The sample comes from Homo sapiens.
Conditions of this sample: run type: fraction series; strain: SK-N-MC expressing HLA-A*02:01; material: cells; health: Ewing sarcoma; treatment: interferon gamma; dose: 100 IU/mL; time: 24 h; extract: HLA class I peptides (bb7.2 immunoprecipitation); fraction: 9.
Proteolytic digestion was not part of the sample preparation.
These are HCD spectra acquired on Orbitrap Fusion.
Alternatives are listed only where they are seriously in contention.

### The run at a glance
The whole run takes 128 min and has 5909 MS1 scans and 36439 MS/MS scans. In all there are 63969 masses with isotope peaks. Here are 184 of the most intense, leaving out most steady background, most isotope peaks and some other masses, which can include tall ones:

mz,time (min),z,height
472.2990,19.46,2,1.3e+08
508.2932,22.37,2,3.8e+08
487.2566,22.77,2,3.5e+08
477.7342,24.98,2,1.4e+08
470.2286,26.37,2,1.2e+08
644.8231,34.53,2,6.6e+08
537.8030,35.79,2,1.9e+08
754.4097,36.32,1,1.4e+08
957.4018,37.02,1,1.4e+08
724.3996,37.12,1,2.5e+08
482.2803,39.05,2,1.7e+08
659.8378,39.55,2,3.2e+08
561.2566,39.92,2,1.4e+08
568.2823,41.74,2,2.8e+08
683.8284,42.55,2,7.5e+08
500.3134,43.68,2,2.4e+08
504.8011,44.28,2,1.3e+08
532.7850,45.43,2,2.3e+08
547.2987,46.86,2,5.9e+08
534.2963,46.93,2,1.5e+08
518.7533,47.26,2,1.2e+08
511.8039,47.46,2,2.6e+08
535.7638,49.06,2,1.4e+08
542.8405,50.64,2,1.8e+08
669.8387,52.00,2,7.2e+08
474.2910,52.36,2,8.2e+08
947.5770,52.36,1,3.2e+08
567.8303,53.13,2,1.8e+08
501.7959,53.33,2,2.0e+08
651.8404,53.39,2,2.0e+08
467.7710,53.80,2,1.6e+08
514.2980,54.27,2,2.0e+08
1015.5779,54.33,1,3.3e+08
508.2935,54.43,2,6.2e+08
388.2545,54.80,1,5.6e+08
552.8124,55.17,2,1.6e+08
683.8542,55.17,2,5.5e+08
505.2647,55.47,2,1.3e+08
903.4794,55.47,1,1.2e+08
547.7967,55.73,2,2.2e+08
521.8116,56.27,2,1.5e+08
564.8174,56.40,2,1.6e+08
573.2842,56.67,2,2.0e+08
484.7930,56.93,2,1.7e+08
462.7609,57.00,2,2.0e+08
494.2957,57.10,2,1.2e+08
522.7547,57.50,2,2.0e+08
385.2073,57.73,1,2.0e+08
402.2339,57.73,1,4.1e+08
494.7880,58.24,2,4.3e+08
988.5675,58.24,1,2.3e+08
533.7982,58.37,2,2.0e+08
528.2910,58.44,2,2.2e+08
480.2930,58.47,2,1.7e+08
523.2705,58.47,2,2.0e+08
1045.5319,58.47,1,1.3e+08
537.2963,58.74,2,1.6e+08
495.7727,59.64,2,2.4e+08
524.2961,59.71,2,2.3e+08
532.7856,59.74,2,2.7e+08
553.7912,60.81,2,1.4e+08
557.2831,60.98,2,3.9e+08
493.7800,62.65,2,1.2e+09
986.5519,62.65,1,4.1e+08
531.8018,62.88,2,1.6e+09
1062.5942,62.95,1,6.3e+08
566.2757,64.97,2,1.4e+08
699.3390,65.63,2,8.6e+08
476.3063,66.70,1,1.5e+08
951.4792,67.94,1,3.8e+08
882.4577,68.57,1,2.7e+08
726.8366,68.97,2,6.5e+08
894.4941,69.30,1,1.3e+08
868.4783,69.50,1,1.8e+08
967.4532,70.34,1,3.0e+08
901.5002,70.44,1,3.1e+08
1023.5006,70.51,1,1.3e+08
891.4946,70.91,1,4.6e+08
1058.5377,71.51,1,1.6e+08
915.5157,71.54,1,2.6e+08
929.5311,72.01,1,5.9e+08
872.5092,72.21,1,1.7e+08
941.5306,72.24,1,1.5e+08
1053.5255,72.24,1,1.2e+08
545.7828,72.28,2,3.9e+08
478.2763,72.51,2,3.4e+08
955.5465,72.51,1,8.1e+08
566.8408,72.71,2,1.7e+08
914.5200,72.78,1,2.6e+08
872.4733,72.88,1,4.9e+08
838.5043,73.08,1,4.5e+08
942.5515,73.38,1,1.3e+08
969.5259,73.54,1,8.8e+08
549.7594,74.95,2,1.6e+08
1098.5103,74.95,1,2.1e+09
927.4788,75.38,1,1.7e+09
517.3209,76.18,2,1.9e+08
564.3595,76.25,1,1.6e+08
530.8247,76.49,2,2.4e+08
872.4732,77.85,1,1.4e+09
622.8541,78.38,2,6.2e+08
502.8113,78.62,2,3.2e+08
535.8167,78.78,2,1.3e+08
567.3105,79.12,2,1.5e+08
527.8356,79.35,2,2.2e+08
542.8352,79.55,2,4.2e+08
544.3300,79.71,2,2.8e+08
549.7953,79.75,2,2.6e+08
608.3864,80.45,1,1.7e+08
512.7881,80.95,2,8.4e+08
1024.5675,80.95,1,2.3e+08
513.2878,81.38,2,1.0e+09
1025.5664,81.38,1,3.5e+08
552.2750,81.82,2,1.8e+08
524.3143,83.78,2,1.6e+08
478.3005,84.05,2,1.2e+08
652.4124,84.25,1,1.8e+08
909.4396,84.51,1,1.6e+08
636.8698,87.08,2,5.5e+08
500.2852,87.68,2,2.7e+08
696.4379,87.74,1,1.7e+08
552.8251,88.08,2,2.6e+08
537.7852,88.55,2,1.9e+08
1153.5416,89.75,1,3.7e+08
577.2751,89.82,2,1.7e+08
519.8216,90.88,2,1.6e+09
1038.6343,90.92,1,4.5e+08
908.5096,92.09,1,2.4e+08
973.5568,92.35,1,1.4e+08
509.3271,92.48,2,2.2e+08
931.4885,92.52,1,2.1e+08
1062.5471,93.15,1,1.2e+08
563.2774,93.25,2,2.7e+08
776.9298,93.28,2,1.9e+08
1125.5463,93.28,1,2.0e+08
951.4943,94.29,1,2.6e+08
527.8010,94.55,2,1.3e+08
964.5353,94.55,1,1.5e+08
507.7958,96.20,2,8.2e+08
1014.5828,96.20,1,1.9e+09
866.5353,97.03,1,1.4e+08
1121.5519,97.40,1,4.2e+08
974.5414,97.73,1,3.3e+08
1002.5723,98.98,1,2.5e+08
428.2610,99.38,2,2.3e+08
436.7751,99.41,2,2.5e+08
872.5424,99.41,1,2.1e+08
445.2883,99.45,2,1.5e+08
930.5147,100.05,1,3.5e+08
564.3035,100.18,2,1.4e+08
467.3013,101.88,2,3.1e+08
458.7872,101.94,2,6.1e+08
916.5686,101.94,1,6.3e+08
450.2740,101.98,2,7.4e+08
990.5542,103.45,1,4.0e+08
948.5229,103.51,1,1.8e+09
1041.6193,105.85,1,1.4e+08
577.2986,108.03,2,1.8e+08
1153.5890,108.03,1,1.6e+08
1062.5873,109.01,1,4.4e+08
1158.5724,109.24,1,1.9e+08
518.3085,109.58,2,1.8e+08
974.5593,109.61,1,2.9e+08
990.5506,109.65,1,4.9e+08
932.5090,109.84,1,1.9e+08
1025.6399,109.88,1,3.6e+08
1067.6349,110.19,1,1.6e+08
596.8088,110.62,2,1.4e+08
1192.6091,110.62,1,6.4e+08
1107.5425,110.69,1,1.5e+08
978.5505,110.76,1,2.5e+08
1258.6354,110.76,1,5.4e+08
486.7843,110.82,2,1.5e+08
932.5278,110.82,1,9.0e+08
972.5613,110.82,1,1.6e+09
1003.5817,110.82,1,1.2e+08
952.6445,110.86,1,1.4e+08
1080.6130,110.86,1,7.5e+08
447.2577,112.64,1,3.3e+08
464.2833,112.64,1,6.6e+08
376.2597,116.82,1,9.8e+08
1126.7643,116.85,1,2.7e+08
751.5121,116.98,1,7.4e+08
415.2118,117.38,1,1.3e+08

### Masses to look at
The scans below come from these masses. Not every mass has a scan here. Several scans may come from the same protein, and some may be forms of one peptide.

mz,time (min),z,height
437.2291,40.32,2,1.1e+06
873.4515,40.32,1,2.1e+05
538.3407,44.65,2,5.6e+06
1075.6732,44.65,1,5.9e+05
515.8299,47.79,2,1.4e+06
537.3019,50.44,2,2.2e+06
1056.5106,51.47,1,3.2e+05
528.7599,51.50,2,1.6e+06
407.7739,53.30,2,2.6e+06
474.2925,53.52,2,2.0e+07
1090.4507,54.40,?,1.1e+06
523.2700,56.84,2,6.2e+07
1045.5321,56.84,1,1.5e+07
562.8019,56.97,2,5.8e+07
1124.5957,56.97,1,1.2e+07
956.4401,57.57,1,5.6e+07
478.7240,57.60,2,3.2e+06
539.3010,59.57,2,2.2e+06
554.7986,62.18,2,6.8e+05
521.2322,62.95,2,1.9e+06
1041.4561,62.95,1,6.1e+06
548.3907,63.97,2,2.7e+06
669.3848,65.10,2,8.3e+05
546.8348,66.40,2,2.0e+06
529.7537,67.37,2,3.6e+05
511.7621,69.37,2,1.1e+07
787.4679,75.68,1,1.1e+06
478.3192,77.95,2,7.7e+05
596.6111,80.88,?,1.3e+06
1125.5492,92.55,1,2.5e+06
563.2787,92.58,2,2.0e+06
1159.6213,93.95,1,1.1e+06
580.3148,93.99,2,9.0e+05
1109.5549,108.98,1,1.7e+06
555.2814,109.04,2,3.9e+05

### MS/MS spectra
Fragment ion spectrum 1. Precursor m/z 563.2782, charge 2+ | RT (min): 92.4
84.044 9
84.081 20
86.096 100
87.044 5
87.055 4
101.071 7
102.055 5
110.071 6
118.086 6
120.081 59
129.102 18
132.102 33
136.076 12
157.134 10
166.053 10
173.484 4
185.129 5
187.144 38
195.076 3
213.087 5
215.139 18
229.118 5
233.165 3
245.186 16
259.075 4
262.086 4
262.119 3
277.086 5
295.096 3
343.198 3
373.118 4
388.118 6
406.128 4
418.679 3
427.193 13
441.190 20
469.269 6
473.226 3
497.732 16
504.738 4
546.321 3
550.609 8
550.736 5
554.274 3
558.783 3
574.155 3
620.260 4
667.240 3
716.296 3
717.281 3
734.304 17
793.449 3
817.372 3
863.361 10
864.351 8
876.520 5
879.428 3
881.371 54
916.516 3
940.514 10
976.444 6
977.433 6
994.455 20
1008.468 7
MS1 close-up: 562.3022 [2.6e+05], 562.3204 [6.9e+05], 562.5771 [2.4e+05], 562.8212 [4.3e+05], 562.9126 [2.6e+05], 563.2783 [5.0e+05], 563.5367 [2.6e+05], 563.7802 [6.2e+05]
Assignment: TLEEM(ox)NFLL
P(correct): 0.99
Close rivals: none close
Ions assigned:
132.10  y1 +L
245.19  y2 +L
215.14  b2 +TL
473.23  b4 +EE
620.26  b5 +M(ox)
734.30  b6 +N
881.37  b7 +F
994.46  b8 +L
716.30  b6-H2O
717.28  b6-NH3
817.37  b7-CH4SO
863.36  b7-H2O
864.35  b7-NH3
976.44  b8-H2O
977.43  b8-NH3
187.14  a2
554.27  parent-H2O++
259.08  EM(ox)-H2O internal
262.09  M(ox)N internal
262.12  NF internal
277.09  EM(ox) internal
388.12  EEM(ox)-H2O internal
406.13  EEM(ox) internal
84.04  Imm-E-H2O
86.10  Imm-L/I
87.06  Imm-N
102.06  Imm-E
120.08  Imm-F

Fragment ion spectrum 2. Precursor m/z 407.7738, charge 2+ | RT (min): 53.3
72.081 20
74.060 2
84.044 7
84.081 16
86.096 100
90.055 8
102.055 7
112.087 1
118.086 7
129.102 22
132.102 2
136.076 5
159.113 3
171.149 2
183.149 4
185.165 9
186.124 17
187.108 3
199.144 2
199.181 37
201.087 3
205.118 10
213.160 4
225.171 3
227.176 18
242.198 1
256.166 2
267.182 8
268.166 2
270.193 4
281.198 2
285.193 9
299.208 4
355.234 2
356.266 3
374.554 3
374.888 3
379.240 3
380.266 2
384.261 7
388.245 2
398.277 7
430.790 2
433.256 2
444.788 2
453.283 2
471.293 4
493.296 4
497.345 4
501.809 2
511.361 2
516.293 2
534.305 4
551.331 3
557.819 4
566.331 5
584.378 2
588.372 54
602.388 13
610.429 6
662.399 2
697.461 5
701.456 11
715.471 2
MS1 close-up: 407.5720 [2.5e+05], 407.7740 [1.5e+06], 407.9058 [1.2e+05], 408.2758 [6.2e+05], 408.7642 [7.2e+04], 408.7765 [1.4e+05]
Assignment: LLGKVVSV
P(correct): 0.95
Close rivals: none close
Ions assigned:
118.09  y1 +V
205.12  y2 +S
588.37  y6
701.46  y7 +L
227.18  b2 +LL
511.36  b5 +GKV
610.43  b6 +V
697.46  b7 +S
187.11  y2-H2O
199.18  a2
171.15  VV-CO internal
186.12  GK internal
199.14  VV internal
285.19  GKV internal
299.21  LGK internal
384.26  GKVV internal
398.28  LGKV internal
72.08  Imm-V
84.08  Imm-K-NH3
86.10  Imm-L/I

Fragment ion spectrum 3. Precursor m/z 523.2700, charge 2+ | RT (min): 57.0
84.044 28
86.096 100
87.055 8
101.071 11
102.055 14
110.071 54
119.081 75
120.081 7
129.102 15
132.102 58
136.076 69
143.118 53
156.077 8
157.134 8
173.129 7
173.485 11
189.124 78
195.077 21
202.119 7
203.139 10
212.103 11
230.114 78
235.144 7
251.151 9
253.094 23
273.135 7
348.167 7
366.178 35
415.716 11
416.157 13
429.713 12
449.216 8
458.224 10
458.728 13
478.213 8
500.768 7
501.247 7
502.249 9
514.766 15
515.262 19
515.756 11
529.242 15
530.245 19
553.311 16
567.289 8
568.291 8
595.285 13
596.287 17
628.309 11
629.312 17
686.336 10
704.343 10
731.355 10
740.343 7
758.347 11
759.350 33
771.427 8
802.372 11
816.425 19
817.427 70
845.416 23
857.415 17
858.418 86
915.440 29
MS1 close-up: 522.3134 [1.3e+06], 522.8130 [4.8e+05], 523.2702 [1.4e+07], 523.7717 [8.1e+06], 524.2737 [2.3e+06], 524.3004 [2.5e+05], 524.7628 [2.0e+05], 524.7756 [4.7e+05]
Assignment: TQIDHYVGI
P(correct): 0.99
Close rivals: none close
Ions assigned:
132.10  y1 +I
189.12  y2 +G
816.43  y7
230.11  b2 +TQ
458.22  b4 +ID
595.29  b5 +H
758.35  b6 +Y
857.42  b7 +V
212.10  b2-H2O
740.34  b6-H2O
202.12  a2
567.29  a5
366.18  IDH internal
416.16  DHY internal
529.24  IDHY internal
84.04  Imm-Q-NH3
86.10  Imm-L/I
101.07  Imm-Q
110.07  Imm-H
136.08  Imm-Y

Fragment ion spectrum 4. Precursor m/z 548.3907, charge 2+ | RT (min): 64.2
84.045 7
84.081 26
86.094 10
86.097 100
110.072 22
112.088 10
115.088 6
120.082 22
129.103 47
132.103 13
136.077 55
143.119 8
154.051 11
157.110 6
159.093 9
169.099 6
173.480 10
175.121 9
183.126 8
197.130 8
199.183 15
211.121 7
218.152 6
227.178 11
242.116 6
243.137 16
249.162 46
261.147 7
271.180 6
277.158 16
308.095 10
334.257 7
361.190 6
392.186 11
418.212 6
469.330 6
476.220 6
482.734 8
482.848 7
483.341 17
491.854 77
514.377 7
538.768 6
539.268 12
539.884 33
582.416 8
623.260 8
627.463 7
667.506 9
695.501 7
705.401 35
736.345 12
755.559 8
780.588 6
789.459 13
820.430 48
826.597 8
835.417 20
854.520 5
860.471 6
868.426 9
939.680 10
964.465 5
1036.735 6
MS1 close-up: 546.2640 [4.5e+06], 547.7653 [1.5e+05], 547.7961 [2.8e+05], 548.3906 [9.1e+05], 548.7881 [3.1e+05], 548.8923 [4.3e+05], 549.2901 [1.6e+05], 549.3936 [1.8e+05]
Assignment: RALKLIIRL
P(correct): 0.99
Close rivals: none close
Ions assigned:
132.10  y1 +L
514.38  y4 +IIR
627.46  y5 +L
755.56  y6 +K
939.68  y8 +AL
469.33  b4
582.42  b5 +L
695.50  b6 +I
482.85  b8++ +IR
271.18  y2-NH3
211.12  b2-NH3
667.51  a6
539.88  parent-NH3++
84.08  Imm-K-NH3
86.10  Imm-L/I
112.09  Imm-R-NH3

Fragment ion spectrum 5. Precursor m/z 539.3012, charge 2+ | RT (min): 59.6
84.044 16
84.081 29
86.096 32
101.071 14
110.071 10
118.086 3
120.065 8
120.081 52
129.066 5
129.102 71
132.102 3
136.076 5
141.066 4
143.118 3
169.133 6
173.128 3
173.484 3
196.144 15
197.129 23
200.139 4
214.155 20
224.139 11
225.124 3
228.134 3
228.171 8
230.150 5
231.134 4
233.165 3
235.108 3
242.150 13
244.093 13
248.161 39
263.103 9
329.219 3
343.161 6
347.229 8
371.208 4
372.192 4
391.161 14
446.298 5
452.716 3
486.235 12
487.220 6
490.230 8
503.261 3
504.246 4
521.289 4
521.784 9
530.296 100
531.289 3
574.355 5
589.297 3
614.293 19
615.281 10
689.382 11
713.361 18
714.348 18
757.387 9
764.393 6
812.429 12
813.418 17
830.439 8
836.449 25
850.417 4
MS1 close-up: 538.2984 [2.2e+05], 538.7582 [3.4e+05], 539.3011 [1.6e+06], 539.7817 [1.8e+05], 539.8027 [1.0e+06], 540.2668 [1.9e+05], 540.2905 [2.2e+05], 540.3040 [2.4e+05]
Assignment: QLFDQVVKT
P(correct): 0.99
Close rivals: none close
Ions assigned:
120.07  y1 +T
248.16  y2 +K
347.23  y3 +V
446.30  y4 +V
574.36  y5 +Q
689.38  y6 +D
836.45  y7 +F
242.15  b2 +QL
504.25  b4 +FD
830.44  b7 +QVV
230.15  y2-H2O
231.13  y2-NH3
329.22  y3-H2O
224.14  b2-H2O
225.12  b2-NH3
371.21  b3-H2O
372.19  b3-NH3
486.24  b4-H2O
487.22  b4-NH3
614.29  b5-H2O
615.28  b5-NH3
713.36  b6-H2O
714.35  b6-NH3
812.43  b7-H2O
813.42  b7-NH3
101.07  a1
214.16  a2
530.30  parent-H2O++
200.14  QV-CO internal
228.13  QV internal
228.17  VK internal
235.11  FD-CO internal
244.09  DQ internal
263.10  FD internal
343.16  DQV internal
391.16  FDQ internal
490.23  FDQV internal
84.04  Imm-Q-NH3
84.08  Imm-K-NH3
86.10  Imm-L/I
120.08  Imm-F

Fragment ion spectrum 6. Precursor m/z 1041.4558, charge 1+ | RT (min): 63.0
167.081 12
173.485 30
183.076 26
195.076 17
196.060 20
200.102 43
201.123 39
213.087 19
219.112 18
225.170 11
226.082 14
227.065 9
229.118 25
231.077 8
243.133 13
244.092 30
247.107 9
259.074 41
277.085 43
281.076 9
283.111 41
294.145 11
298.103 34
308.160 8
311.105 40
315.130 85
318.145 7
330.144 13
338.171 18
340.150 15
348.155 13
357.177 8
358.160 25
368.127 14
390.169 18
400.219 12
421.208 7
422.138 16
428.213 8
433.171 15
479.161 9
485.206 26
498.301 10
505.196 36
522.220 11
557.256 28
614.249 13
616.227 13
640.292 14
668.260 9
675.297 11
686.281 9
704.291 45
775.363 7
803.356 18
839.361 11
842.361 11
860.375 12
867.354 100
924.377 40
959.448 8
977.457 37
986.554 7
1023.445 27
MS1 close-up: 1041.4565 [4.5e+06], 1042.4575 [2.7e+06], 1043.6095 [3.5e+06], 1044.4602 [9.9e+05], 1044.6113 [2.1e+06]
Assignment: AQDLEM(ox)YGV
P(correct): 0.99
Close rivals: none close
Ions assigned:
338.17  y3 +YGV
485.21  y4 +M(ox)
614.25  y5 +E
842.36  y7 +DL
200.10  b2 +AQ
315.13  b3 +D
428.21  b4 +L
557.26  b5 +E
704.29  b6 +M(ox)
867.35  b7 +Y
924.38  b8 +G
421.21  y4-CH4SO
640.29  b6-CH4SO
686.28  b6-H2O
803.36  b7-CH4SO
860.38  b8-CH4SO
400.22  a4
839.36  a7
977.46  parent-CH4SO
1023.45  parent-H2O
340.15  DLE-H2O internal
357.18  QDL internal
358.16  DLE internal
368.13  M(ox)YG internal
390.17  LEM(ox) internal
505.20  DLEM(ox) internal

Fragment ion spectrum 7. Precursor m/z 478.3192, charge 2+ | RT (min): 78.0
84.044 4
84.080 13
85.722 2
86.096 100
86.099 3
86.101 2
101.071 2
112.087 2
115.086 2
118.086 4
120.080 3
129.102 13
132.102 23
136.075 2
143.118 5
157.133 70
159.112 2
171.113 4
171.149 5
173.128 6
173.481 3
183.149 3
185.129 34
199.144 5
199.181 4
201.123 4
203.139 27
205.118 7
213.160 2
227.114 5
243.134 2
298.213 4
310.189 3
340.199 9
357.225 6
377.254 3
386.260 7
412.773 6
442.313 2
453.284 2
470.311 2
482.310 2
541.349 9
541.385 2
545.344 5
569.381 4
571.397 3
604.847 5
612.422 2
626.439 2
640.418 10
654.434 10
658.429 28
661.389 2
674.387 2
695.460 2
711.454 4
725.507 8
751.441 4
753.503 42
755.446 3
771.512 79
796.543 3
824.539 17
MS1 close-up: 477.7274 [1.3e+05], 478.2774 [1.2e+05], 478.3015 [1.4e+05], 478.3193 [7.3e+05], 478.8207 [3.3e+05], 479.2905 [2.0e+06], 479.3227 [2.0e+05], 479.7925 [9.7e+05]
Assignment: AIISRLVAL
P(correct): 0.99
Close rivals: none close
Ions assigned:
132.10  y1 +L
203.14  y2 +A
571.40  y5 +RLV
658.43  y6 +S
771.51  y7 +I
386.26  y7++
185.13  b2 +AI
298.21  b3 +I
541.35  b5 +SR
654.43  b6 +L
753.50  b7 +V
377.25  b7++
824.54  b8 +A
412.77  b8++
640.42  y6-H2O
157.13  a2
626.44  a6
725.51  a7
796.54  a8
143.12  VA-CO internal
171.11  VA internal
173.13  IS-CO internal
201.12  IS internal
213.16  LV internal
357.23  ISR internal
470.31  IISR internal
86.10  Imm-L/I
112.09  Imm-R-NH3

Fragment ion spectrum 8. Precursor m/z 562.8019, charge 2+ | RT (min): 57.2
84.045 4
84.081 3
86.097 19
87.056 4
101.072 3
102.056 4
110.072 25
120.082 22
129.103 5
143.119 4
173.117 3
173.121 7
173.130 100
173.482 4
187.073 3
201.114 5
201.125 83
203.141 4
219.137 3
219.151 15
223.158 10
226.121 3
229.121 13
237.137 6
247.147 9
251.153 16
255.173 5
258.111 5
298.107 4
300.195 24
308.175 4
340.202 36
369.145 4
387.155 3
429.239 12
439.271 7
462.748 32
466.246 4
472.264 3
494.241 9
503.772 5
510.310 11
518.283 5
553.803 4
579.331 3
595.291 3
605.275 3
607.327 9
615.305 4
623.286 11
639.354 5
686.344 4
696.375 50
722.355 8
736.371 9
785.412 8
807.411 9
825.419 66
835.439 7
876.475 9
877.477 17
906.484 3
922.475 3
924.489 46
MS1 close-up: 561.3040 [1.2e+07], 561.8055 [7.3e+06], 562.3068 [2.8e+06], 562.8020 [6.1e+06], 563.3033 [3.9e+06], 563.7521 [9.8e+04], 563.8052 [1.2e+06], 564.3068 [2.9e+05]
Assignment: SLVEGEAVHLA
P(correct): 0.99
Close rivals: none close
Ions assigned:
203.14  y2 +LA
340.20  y3 +H
439.27  y4 +V
510.31  y5 +A
639.35  y6 +E
696.38  y7 +G
825.42  y8 +E
924.49  y9 +V
462.75  y9++
201.13  b2 +SL
300.20  b3 +V
429.24  b4 +E
615.31  b6 +GE
686.34  b7 +A
785.41  b8 +V
922.48  b9 +H
518.28  b10++ +L
807.41  y8-H2O
906.48  y9-H2O
173.13  a2
553.80  parent-H2O++
187.07  EG internal
223.16  HL-CO internal
229.12  VE internal
237.14  VH internal
251.15  HL internal
258.11  GEA internal
308.18  AVH internal
387.16  EGEA internal
84.05  Imm-E-H2O
86.10  Imm-L/I
102.06  Imm-E
110.07  Imm-H

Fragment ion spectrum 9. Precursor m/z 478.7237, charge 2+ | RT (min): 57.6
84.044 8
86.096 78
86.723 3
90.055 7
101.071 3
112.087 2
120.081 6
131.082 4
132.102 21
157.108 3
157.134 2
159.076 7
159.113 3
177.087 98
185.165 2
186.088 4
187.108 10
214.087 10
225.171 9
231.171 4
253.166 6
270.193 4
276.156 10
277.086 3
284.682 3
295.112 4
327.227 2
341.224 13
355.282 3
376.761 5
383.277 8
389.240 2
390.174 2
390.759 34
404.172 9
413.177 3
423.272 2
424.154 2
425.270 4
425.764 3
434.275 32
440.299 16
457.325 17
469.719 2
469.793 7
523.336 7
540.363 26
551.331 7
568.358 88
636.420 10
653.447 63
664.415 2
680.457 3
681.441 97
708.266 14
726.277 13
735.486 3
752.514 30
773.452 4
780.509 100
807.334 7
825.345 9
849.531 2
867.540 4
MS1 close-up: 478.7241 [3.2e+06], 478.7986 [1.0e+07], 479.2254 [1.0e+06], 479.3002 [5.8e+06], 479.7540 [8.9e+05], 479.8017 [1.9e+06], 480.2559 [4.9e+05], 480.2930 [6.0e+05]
Assignment: FM(ox)ESGGTVL
P(correct): 0.98
Close rivals: none close
Ions assigned:
132.10  y1 +L
231.17  y2 +V
389.24  y4 +GT
295.11  b2 +FM(ox)
424.15  b3 +E
726.28  b7
825.35  b8 +V
708.27  b7-H2O
807.33  b8-H2O
469.72  parent-H2O++
84.04  Imm-E-H2O
86.10  Imm-L/I
120.08  Imm-F

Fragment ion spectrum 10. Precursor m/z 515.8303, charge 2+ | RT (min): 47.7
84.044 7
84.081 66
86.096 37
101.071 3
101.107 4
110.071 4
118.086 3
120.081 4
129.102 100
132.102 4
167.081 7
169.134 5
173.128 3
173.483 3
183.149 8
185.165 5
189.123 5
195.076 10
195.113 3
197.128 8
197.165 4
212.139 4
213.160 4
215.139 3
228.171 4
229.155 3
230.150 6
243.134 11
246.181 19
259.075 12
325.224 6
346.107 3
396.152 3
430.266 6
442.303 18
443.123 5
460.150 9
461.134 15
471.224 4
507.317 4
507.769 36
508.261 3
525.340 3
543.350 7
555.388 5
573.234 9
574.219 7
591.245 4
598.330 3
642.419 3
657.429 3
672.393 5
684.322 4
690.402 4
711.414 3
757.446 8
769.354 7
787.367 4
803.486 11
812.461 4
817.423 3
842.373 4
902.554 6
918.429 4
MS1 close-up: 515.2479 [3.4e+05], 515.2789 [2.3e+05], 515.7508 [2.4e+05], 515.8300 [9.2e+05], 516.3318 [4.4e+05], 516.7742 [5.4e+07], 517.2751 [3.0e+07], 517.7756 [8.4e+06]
Assignment: KVLSTKIEI
P(correct): 0.95
Close rivals: none close
Ions assigned:
132.10  y1 +I
690.40  y6
803.49  y7 +L
902.55  y8 +V
228.17  b2 +KV
657.43  b6
243.13  y2-H2O
672.39  y6-H2O
101.11  a1
507.32  parent-NH3++
84.04  Imm-E-H2O
84.08  Imm-K-NH3
86.10  Imm-L/I

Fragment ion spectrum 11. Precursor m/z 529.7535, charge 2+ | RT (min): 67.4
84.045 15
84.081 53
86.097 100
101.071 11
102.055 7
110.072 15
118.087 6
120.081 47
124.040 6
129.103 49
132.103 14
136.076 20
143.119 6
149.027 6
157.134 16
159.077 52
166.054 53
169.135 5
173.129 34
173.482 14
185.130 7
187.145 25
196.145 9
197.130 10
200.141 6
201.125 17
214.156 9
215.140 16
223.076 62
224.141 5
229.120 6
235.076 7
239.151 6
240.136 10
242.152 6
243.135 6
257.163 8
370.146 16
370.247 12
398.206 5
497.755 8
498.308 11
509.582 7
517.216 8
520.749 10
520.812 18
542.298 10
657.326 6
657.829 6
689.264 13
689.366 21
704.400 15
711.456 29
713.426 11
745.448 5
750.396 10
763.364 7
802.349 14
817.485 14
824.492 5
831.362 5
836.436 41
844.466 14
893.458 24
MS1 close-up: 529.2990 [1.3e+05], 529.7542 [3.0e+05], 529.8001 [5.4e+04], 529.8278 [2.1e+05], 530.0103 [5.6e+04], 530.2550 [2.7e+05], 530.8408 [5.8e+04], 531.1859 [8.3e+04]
Assignment: KQLGDFFGM(ox)
P(correct): 0.99
Close rivals: none close
Ions assigned:
166.05  y1 +M(ox)
223.08  y2 +G
370.15  y3 +F
517.22  y4 +F
689.26  y6 +GD
802.35  y7 +L
257.16  b2 +KQ
370.25  b3 +L
542.30  b5 +GD
689.37  b6 +F
836.44  b7 +F
893.46  b8 +G
102.06  y1-CH4SO
159.08  y2-CH4SO
239.15  b2-H2O
240.14  b2-NH3
497.76  parent-CH4SO++
520.75  parent-H2O++
214.16  QL-CO internal
242.15  QL internal
84.05  Imm-Q-NH3
84.08  Imm-K-NH3
86.10  Imm-L/I
101.07  Imm-Q
120.08  Imm-F

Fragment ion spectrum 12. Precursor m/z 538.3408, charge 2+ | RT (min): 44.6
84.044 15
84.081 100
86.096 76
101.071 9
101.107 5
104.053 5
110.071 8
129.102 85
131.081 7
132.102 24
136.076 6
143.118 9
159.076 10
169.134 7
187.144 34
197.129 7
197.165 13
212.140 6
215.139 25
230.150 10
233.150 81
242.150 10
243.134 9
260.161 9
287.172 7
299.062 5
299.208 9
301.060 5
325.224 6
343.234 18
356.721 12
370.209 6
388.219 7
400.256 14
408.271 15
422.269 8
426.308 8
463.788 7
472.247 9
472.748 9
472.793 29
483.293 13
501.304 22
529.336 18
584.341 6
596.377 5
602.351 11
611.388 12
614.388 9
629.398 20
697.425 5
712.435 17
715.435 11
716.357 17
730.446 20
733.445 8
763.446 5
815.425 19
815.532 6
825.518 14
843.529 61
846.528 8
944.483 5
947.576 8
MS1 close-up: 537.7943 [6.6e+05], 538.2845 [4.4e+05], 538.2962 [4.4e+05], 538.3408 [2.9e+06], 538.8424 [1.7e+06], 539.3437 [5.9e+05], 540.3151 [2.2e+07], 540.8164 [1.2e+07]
Assignment: KTLTGKTITL
P(correct): 0.99
Close rivals: none close
Ions assigned:
132.10  y1 +L
233.15  y2 +T
733.45  y7
846.53  y8 +L
947.58  y9 +T
230.15  b2 +KT
343.23  b3 +L
501.30  b5 +TG
629.40  b6 +K
730.45  b7 +T
843.53  b8 +I
422.27  b8++
472.79  b9++ +T
215.14  y2-H2O
614.39  y6-H2O
715.44  y7-H2O
212.14  b2-H2O
325.22  b3-H2O
483.29  b5-H2O
242.15  b5-H2O++
611.39  b6-H2O
712.44  b7-H2O
356.72  b7-H2O++
825.52  b8-H2O
463.79  b9-H2O++
101.11  a1
815.53  a8
529.34  parent-H2O++
131.08  TG-CO internal
159.08  TG internal
287.17  TGK internal
388.22  TGKT internal
400.26  LTGK internal
84.08  Imm-K-NH3
86.10  Imm-L/I

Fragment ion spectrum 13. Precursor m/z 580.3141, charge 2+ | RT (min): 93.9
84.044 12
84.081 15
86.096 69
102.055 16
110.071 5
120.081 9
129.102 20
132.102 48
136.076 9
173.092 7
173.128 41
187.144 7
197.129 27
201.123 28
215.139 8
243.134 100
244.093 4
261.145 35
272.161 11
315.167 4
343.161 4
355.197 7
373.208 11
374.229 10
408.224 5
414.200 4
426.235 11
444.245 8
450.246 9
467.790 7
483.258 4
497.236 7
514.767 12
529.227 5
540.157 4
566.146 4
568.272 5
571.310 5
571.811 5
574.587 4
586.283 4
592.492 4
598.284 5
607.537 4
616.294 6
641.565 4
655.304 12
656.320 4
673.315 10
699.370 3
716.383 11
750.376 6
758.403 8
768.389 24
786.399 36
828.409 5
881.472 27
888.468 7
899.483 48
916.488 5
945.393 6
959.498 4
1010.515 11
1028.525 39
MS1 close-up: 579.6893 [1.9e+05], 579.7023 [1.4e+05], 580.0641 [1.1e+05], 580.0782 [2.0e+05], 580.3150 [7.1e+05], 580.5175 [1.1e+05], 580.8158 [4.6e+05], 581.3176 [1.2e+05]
Assignment: SLATAGDGLIEL
P(correct): 0.99
Close rivals: none close
Ions assigned:
132.10  y1 +L
261.15  y2 +E
374.23  y3 +I
716.38  y7
888.47  y9 +TA
959.50  y10 +A
201.12  b2 +SL
272.16  b3 +A
373.21  b4 +T
444.25  b5 +A
616.29  b7 +GD
673.32  b8 +G
786.40  b9 +L
899.48  b10 +I
1028.53  b11 +E
243.13  y2-H2O
355.20  b4-H2O
426.24  b5-H2O
483.26  b6-H2O
598.28  b7-H2O
655.30  b8-H2O
768.39  b9-H2O
881.47  b10-H2O
1010.52  b11-H2O
173.13  a2
758.40  a9
571.31  parent-H2O++
173.09  AT internal
244.09  AGD internal
343.16  GDGL internal
84.04  Imm-E-H2O
86.10  Imm-L/I
102.06  Imm-E
571.81  parent-H2O++ isotope

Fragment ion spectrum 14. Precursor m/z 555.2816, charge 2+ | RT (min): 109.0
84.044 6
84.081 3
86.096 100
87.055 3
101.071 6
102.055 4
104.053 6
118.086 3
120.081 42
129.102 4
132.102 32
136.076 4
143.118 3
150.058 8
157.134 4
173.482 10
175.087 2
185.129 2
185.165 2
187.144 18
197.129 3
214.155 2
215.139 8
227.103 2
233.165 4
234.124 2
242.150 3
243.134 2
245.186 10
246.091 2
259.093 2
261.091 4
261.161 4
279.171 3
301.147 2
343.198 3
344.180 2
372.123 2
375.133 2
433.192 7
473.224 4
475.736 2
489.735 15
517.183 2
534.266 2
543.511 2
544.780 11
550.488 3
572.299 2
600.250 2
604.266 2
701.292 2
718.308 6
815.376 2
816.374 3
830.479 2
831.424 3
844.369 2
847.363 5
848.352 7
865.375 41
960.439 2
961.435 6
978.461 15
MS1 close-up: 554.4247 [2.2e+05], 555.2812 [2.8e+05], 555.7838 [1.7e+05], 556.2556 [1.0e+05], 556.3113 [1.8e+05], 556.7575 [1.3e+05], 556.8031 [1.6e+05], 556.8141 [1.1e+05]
Against scan 1, the neutral mass is about 15.99 Da lighter. Recurring here: that scan's b2, b4, y1 and y2. Moved by the same mass: that scan's b5 to 604.27, b6 to 718.31, b7 to 865.38, b8 to 978.46.
Assignment: TLEEMNFLL
P(correct): 0.99
Close rivals: none close
Ions assigned:
132.10  y1 +L
245.19  y2 +L
215.14  b2 +TL
344.18  b3 +E
473.22  b4 +E
604.27  b5 +M
718.31  b6 +N
865.38  b7 +F
978.46  b8 +L
197.13  b2-H2O
847.36  b7-H2O
848.35  b7-NH3
961.44  b8-NH3
187.14  a2
233.17  FL-CO internal
243.13  LE internal
246.09  MN internal
259.09  EE internal
261.09  EM internal
261.16  FL internal
375.13  EMN internal
84.04  Imm-E-H2O
86.10  Imm-L/I
87.06  Imm-N
102.06  Imm-E
104.05  Imm-M
120.08  Imm-F

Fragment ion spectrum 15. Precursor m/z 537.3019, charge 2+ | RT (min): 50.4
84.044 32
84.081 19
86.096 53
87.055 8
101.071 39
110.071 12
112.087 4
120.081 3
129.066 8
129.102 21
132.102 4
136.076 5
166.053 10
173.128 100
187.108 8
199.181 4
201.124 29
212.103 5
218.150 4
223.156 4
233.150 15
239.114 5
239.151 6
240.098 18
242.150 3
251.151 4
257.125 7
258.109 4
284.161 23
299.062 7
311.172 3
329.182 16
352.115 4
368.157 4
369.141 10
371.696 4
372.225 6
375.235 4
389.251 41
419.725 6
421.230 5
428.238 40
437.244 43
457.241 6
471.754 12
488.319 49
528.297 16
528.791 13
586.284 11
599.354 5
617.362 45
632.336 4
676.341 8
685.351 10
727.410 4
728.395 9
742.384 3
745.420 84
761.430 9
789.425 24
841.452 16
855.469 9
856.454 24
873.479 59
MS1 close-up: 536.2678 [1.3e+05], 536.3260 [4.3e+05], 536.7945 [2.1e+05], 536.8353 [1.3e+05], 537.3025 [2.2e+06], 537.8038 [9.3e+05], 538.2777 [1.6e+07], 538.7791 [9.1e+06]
Assignment: SLQQEVRTL
P(correct): 0.99
Close rivals: none close
Ions assigned:
132.10  y1 +L
233.15  y2 +T
389.25  y3 +R
488.32  y4 +V
617.36  y5 +E
745.42  y6 +Q
873.48  y7 +Q
437.24  y7++
201.12  b2 +SL
329.18  b3 +Q
457.24  b4 +Q
586.28  b5 +E
685.35  b6 +V
841.45  b7 +R
421.23  b7++
471.75  b8++ +T
372.23  y3-NH3
599.35  y5-H2O
727.41  y6-H2O
728.40  y6-NH3
855.47  y7-H2O
856.45  y7-NH3
428.24  y7-H2O++
311.17  b3-H2O
173.13  a2
528.30  parent-H2O++
528.79  parent-NH3++
240.10  QE-H2O internal
242.15  LQ internal
257.13  QQ internal
258.11  QE internal
84.04  Imm-E-H2O
86.10  Imm-L/I
101.07  Imm-Q
112.09  Imm-R-NH3

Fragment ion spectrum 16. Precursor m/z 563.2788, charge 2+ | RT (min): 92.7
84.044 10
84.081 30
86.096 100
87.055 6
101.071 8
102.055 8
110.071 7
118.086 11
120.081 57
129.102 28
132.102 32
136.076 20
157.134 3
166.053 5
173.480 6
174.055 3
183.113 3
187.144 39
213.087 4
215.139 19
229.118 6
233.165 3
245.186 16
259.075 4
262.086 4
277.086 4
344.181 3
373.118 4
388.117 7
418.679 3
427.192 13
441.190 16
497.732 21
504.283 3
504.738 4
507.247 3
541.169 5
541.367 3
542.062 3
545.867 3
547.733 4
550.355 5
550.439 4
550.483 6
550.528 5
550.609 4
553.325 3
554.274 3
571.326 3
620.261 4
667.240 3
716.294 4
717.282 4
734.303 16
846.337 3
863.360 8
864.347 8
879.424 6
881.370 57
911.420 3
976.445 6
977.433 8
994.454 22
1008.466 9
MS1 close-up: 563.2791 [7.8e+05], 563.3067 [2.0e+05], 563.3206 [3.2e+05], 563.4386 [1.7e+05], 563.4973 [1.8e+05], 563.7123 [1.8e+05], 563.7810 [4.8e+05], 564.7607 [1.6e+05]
The same precursor as scan 1 and at about the same time. Shared peaks include scan 1's b2, b5, b6, b7, b8, y1 and y2.
Assignment: TLEEM(ox)NFLL
P(correct): 0.99
Close rivals: none close
Ions assigned:
132.10  y1 +L
245.19  y2 +L
911.42  y7
215.14  b2 +TL
344.18  b3 +E
620.26  b5 +EM(ox)
734.30  b6 +N
881.37  b7 +F
994.45  b8 +L
716.29  b6-H2O
717.28  b6-NH3
863.36  b7-H2O
864.35  b7-NH3
976.45  b8-H2O
977.43  b8-NH3
187.14  a2
554.27  parent-H2O++
259.08  EM(ox)-H2O internal
262.09  M(ox)N internal
277.09  EM(ox) internal
84.04  Imm-E-H2O
86.10  Imm-L/I
87.06  Imm-N
102.06  Imm-E
120.08  Imm-F

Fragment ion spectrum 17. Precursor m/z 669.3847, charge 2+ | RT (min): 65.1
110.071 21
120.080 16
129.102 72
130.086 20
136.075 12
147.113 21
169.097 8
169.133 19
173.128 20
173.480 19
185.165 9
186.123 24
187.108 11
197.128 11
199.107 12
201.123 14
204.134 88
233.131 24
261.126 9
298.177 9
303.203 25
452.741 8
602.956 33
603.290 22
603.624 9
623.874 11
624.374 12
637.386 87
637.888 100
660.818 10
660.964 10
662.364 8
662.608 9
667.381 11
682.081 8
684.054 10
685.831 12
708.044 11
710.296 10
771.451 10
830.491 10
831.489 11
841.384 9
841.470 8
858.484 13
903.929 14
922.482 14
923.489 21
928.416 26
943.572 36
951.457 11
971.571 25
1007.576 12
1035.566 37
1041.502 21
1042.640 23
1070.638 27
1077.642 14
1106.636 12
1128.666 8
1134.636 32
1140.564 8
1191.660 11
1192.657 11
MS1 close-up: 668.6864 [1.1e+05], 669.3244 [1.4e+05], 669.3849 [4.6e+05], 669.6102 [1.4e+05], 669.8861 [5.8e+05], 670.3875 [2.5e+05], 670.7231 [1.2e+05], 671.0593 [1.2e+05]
Assignment: M(ox)LATRVFSLVGK
P(correct): 0.90
Close rivals: none close
Ions assigned:
147.11  y1 +K
204.13  y2 +G
303.20  y3 +V
1077.64  y10
261.13  b2 +M(ox)L
922.48  b8
1035.57  b9 +L
1134.64  b10 +V
1191.66  b11 +G
129.10  y1-H2O
130.09  y1-NH3
186.12  y2-H2O
187.11  y2-NH3
197.13  b2-CH4SO
771.45  b7-CH4SO
858.48  b8-CH4SO
452.74  b8-H2O++
971.57  b9-CH4SO
1070.64  b10-CH4SO
233.13  a2
1007.58  a9
1106.64  a10
637.39  parent-CH4SO++
120.08  Imm-F
637.89  parent-CH4SO++ isotope
1192.66  b11 isotope

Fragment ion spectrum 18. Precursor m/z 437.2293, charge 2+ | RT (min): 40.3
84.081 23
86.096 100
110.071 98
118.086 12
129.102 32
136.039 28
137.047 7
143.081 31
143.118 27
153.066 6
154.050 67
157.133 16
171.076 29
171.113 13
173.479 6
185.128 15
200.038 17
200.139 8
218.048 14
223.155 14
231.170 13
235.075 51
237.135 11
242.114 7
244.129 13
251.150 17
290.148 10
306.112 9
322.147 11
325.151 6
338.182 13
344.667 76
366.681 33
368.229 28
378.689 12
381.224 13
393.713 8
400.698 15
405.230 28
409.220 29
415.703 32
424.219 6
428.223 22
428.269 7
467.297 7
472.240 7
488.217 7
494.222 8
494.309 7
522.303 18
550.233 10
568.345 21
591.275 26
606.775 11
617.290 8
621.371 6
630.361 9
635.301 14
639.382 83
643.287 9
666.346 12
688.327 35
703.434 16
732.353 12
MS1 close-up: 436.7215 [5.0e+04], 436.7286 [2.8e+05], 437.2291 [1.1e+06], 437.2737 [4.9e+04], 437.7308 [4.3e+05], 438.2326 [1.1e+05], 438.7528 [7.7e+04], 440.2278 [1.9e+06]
Assignment: SM(ox)ATVHLV
P(correct): 0.99
Close rivals: none close
Ions assigned:
118.09  y1 +V
231.17  y2 +L
368.23  y3 +H
467.30  y4 +V
568.35  y5 +T
639.38  y6 +A
393.71  y7++ +M(ox)
235.08  b2 +SM(ox)
306.11  b3 +A
643.29  b6 +TVH
322.15  b6++
378.69  b7++ +L
621.37  y6-H2O
171.08  b2-CH4SO
242.11  b3-CH4SO
488.22  b5-H2O
405.23  parent-CH4SO++
428.22  parent-H2O++
338.18  TVH internal
409.22  ATVH internal
86.10  Imm-L/I
110.07  Imm-H

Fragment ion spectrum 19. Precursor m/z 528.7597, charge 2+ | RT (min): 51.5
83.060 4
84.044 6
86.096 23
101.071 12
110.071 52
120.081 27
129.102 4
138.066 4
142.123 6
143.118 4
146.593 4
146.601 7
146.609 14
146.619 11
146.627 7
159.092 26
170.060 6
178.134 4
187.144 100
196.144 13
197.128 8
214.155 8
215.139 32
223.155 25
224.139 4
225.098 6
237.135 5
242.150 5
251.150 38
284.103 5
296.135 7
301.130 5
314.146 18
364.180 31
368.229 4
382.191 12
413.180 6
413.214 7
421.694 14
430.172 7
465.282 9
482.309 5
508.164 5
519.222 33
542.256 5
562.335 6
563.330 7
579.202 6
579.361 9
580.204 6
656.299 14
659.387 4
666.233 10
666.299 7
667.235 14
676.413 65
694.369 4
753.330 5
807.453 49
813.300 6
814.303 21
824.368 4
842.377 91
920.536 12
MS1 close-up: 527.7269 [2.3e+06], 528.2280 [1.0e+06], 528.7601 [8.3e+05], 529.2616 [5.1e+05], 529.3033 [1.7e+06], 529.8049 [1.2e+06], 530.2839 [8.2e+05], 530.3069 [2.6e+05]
Assignment: TIWNEVHSA
P(correct): 0.99
Close rivals: none close
Ions assigned:
314.15  y3 +HSA
413.21  y4 +V
542.26  y5 +E
656.30  y6 +N
842.38  y7 +W
421.69  y7++
215.14  b2 +TI
296.14  y3-H2O
824.37  y7-H2O
413.18  y7-NH3++
197.13  b2-H2O
187.14  a2
225.10  HS internal
237.14  VH internal
301.13  WN internal
430.17  WNE internal
84.04  Imm-E-H2O
86.10  Imm-L/I
110.07  Imm-H
159.09  Imm-W
Likely also present: HLMPPPPRL/2 at m/z 529.30, with b2 251.15, b3 382.19, y4 482.31, y5 579.36, y6 676.41, y7 807.45, y8 920.54

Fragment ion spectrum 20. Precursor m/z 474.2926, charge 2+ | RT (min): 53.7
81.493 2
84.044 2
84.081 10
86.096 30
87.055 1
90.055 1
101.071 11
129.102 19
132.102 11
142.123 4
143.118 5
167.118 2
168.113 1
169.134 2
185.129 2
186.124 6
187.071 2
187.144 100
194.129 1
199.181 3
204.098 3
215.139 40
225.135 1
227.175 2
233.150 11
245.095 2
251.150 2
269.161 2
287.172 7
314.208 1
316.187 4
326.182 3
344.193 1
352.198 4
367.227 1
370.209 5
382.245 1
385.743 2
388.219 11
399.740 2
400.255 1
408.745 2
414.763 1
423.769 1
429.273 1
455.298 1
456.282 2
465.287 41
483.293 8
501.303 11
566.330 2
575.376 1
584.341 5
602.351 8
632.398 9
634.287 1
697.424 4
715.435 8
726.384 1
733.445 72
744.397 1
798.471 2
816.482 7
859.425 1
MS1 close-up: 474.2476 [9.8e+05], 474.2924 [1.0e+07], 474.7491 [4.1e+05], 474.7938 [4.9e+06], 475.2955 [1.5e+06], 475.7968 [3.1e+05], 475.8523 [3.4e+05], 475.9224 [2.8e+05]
Compared with scan 12, the neutral mass is about 128.10 Da lighter. The peaks in common include that scan's y1, y2 and y7. Moved by the same mass, divided by the ion's charge: that scan's b3 to 215.14 (b2 here), b6 to 501.30 (b5 here), b7 to 602.35 (b6 here), b8 to 715.44 (b7 here), b9++ to 408.75 (b8++ here).
Assignment: TLTGKTITL
P(correct): 0.99
Close rivals: none close
Ions assigned:
132.10  y1 +L
233.15  y2 +T
575.38  y5 +KTI
632.40  y6 +G
733.45  y7 +T
367.23  y7++
423.77  y8++ +L
215.14  b2 +TL
316.19  b3 +T
501.30  b5 +GK
602.35  b6 +T
715.44  b7 +I
816.48  b8 +T
408.75  b8++
429.27  y4-H2O
414.76  y8-H2O++
483.29  b5-H2O
584.34  b6-H2O
697.42  b7-H2O
798.47  b8-H2O
399.74  b8-H2O++
187.14  a2
465.29  parent-H2O++
186.12  GK internal
269.16  TGK-H2O internal
287.17  TGK internal
388.22  TGKT internal
400.26  LTGK internal
84.08  Imm-K-NH3
86.10  Imm-L/I

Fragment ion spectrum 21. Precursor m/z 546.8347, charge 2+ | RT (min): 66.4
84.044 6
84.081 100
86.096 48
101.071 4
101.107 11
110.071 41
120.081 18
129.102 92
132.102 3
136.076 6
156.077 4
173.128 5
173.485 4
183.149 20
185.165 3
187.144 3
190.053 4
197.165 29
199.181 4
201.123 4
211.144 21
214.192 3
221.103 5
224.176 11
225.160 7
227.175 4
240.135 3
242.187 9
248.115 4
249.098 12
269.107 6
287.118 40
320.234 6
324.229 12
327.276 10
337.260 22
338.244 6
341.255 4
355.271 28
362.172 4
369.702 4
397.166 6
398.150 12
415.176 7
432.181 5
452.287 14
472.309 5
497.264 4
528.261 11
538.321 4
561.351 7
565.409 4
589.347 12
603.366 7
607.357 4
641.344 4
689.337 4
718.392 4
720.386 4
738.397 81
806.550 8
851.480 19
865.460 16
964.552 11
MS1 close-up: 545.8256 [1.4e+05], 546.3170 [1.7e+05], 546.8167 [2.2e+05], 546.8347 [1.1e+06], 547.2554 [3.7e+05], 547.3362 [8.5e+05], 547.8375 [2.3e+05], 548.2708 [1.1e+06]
Assignment: KLIPILQHM
P(correct): 0.99
Close rivals: none close
Ions assigned:
287.12  y2 +HM
415.18  y3 +Q
528.26  y4 +L
641.34  y5 +I
738.40  y6 +P
369.70  y6++
851.48  y7 +I
242.19  b2 +KL
355.27  b3 +I
565.41  b5 +PI
806.55  b7 +LQ
472.31  b8++ +H
269.11  y2-H2O
397.17  y3-H2O
398.15  y3-NH3
224.18  b2-H2O
225.16  b2-NH3
337.26  b3-H2O
338.24  b3-NH3
101.11  a1
214.19  a2
327.28  a3
538.32  parent-NH3++
183.15  IP-CO internal
199.18  LI-CO internal
211.14  IP internal
227.18  LI internal
324.23  LIP internal
452.29  PILQ internal
589.35  PILQH internal
84.04  Imm-Q-NH3
84.08  Imm-K-NH3
86.10  Imm-L/I
101.07  Imm-Q
110.07  Imm-H

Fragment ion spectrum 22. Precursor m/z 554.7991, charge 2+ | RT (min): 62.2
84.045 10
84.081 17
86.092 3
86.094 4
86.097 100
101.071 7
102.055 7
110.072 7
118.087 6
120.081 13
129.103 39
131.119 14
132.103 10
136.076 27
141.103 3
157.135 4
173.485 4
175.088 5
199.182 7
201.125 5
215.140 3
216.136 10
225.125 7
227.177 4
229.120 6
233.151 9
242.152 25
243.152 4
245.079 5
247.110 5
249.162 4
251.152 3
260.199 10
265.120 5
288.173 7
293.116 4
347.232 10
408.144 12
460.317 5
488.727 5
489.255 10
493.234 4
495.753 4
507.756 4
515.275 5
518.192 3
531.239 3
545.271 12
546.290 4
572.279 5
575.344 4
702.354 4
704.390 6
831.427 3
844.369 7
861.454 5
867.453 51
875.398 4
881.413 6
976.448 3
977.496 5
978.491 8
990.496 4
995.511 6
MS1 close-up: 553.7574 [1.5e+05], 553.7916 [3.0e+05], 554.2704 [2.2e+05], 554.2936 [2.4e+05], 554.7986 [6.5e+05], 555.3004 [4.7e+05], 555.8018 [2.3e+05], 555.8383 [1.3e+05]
Assignment: IQYEDISKL
P(correct): 0.99
Close rivals: none close
Ions assigned:
132.10  y1 +L
260.20  y2 +K
347.23  y3 +S
460.32  y4 +I
575.34  y5 +D
288.17  y5++
704.39  y6 +E
867.45  y7 +Y
995.51  y8 +Q
242.15  b2 +IQ
977.50  b8
489.26  b8++
978.49  y8-NH3
225.13  b2-NH3
546.29  parent-NH3++
201.13  IS internal
216.14  SK internal
229.12  DI internal
245.08  ED internal
265.12  YE-CO internal
293.12  YE internal
408.14  YED internal
84.05  Imm-E-H2O
84.08  Imm-K-NH3
86.10  Imm-L/I
101.07  Imm-Q
102.06  Imm-E
136.08  Imm-Y

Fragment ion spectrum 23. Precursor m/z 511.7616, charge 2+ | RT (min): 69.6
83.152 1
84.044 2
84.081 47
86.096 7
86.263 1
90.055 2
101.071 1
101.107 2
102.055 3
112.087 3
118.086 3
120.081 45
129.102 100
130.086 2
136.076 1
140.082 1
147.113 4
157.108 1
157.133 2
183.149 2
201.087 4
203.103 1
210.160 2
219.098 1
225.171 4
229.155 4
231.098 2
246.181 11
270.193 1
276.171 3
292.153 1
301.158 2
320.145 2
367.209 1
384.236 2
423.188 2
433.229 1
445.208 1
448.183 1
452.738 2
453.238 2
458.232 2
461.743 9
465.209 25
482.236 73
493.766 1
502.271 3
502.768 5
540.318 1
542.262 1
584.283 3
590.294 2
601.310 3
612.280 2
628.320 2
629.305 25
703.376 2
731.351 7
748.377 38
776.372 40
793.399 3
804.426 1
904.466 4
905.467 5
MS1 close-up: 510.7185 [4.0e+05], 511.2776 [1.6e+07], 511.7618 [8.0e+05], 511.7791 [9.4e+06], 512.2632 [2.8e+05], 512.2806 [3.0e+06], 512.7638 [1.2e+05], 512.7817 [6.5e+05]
Assignment: ALQNYLTEA
P(correct): 0.80
Close rivals: GVAYQALTEA (0.10)
More than one peptide fits the precursor and some of the fragments.
Ions assigned (first sequence):
90.06  y1 +A
219.10  y2 +E
320.15  y3 +T
433.23  y4 +L
590.29  b5
703.38  b6 +L
804.43  b7 +T
201.09  y2-H2O
157.13  a2
84.04  Imm-E-H2O
86.10  Imm-L/I
101.07  Imm-Q
102.06  Imm-E
136.08  Imm-Y

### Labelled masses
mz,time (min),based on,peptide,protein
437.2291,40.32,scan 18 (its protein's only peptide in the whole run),SM(ox)ATVHLV,CMTR2 (rests on one peptide)
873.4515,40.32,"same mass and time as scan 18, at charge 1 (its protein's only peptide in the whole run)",SM(ox)ATVHLV,CMTR2 (rests on one peptide)
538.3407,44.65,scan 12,KTLTGKTITL,UBA52 (or a close relative)
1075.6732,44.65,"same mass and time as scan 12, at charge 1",KTLTGKTITL,UBA52 (or a close relative)
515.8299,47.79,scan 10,KVLSTKIEI,SUGT1
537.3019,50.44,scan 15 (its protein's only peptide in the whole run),SLQQEVRTL,TBC1D2B (rests on one peptide)
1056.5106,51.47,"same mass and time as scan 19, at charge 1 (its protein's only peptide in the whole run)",TIWNEVHSA,HDAC4 (rests on one peptide)
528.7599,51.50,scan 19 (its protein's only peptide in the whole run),TIWNEVHSA,HDAC4 (rests on one peptide)
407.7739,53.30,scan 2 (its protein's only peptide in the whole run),LLGKVVSV,ARID4A (rests on one peptide)
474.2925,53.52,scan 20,TLTGKTITL,UBA52 (or a close relative)
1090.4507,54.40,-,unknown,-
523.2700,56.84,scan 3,TQIDHYVGI,RTN3
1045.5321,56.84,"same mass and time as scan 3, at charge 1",TQIDHYVGI,RTN3
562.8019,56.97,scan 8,SLVEGEAVHLA,TFAP2A (or a close relative)
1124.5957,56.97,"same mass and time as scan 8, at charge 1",SLVEGEAVHLA,TFAP2A (or a close relative)
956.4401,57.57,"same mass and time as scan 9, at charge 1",FM(ox)ESGGTVL,SUGT1
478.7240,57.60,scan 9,FM(ox)ESGGTVL,SUGT1
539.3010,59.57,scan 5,QLFDQVVKT,MSN (or a close relative)
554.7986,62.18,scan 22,IQYEDISKL,KIN
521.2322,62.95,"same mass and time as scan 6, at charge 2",AQDLEM(ox)YGV,MSN (or a close relative)
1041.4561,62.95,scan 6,AQDLEM(ox)YGV,MSN (or a close relative)
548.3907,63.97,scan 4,RALKLIIRL,RTN3
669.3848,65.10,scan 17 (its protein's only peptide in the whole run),M(ox)LATRVFSLVGK,COX4I1 (rests on one peptide)
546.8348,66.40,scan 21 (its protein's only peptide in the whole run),KLIPILQHM,INTS7 (rests on one peptide)
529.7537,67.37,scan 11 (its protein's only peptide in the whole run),KQLGDFFGM(ox),IK (rests on one peptide)
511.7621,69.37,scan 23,ALQNYLTEA (uncertain),"TFAP2A (or a close relative), if the peptide is right"
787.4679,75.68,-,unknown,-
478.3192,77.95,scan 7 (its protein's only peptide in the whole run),AIISRLVAL,TANC2 (rests on one peptide)
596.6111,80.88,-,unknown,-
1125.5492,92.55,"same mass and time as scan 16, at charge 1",TLEEM(ox)NFLL,FAM135A
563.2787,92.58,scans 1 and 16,TLEEM(ox)NFLL,FAM135A
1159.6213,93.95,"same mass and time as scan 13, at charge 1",SLATAGDGLIEL,PHB1
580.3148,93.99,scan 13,SLATAGDGLIEL,PHB1
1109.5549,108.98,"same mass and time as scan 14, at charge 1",TLEEMNFLL,FAM135A
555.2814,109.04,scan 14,TLEEMNFLL,FAM135A

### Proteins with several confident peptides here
- Scans 3 and 4: 2 peptides of Reticulon-3 (RTN3, O95197). These scans cover residues 940-948 and 999-1007 of its 1032 residues.
- Scans 5 and 6: 2 peptides of Moesin (MSN, P26038). These scans cover residues 28-36 and 195-203 of its 577 residues. Each could also come from a close relative.
- Scans 9 and 10: 2 peptides of Protein SGT1 homolog (SUGT1, Q9Y2Z0). These scans cover residues 236-244 and 332-340 of its 365 residues.
- Scans 12 and 20: 2 peptides of Ubiquitin-ribosomal protein eL40 fusion protein (UBA52, P62987). These scans cover residues 6-15 of its 128 residues. Each could also come from a close relative.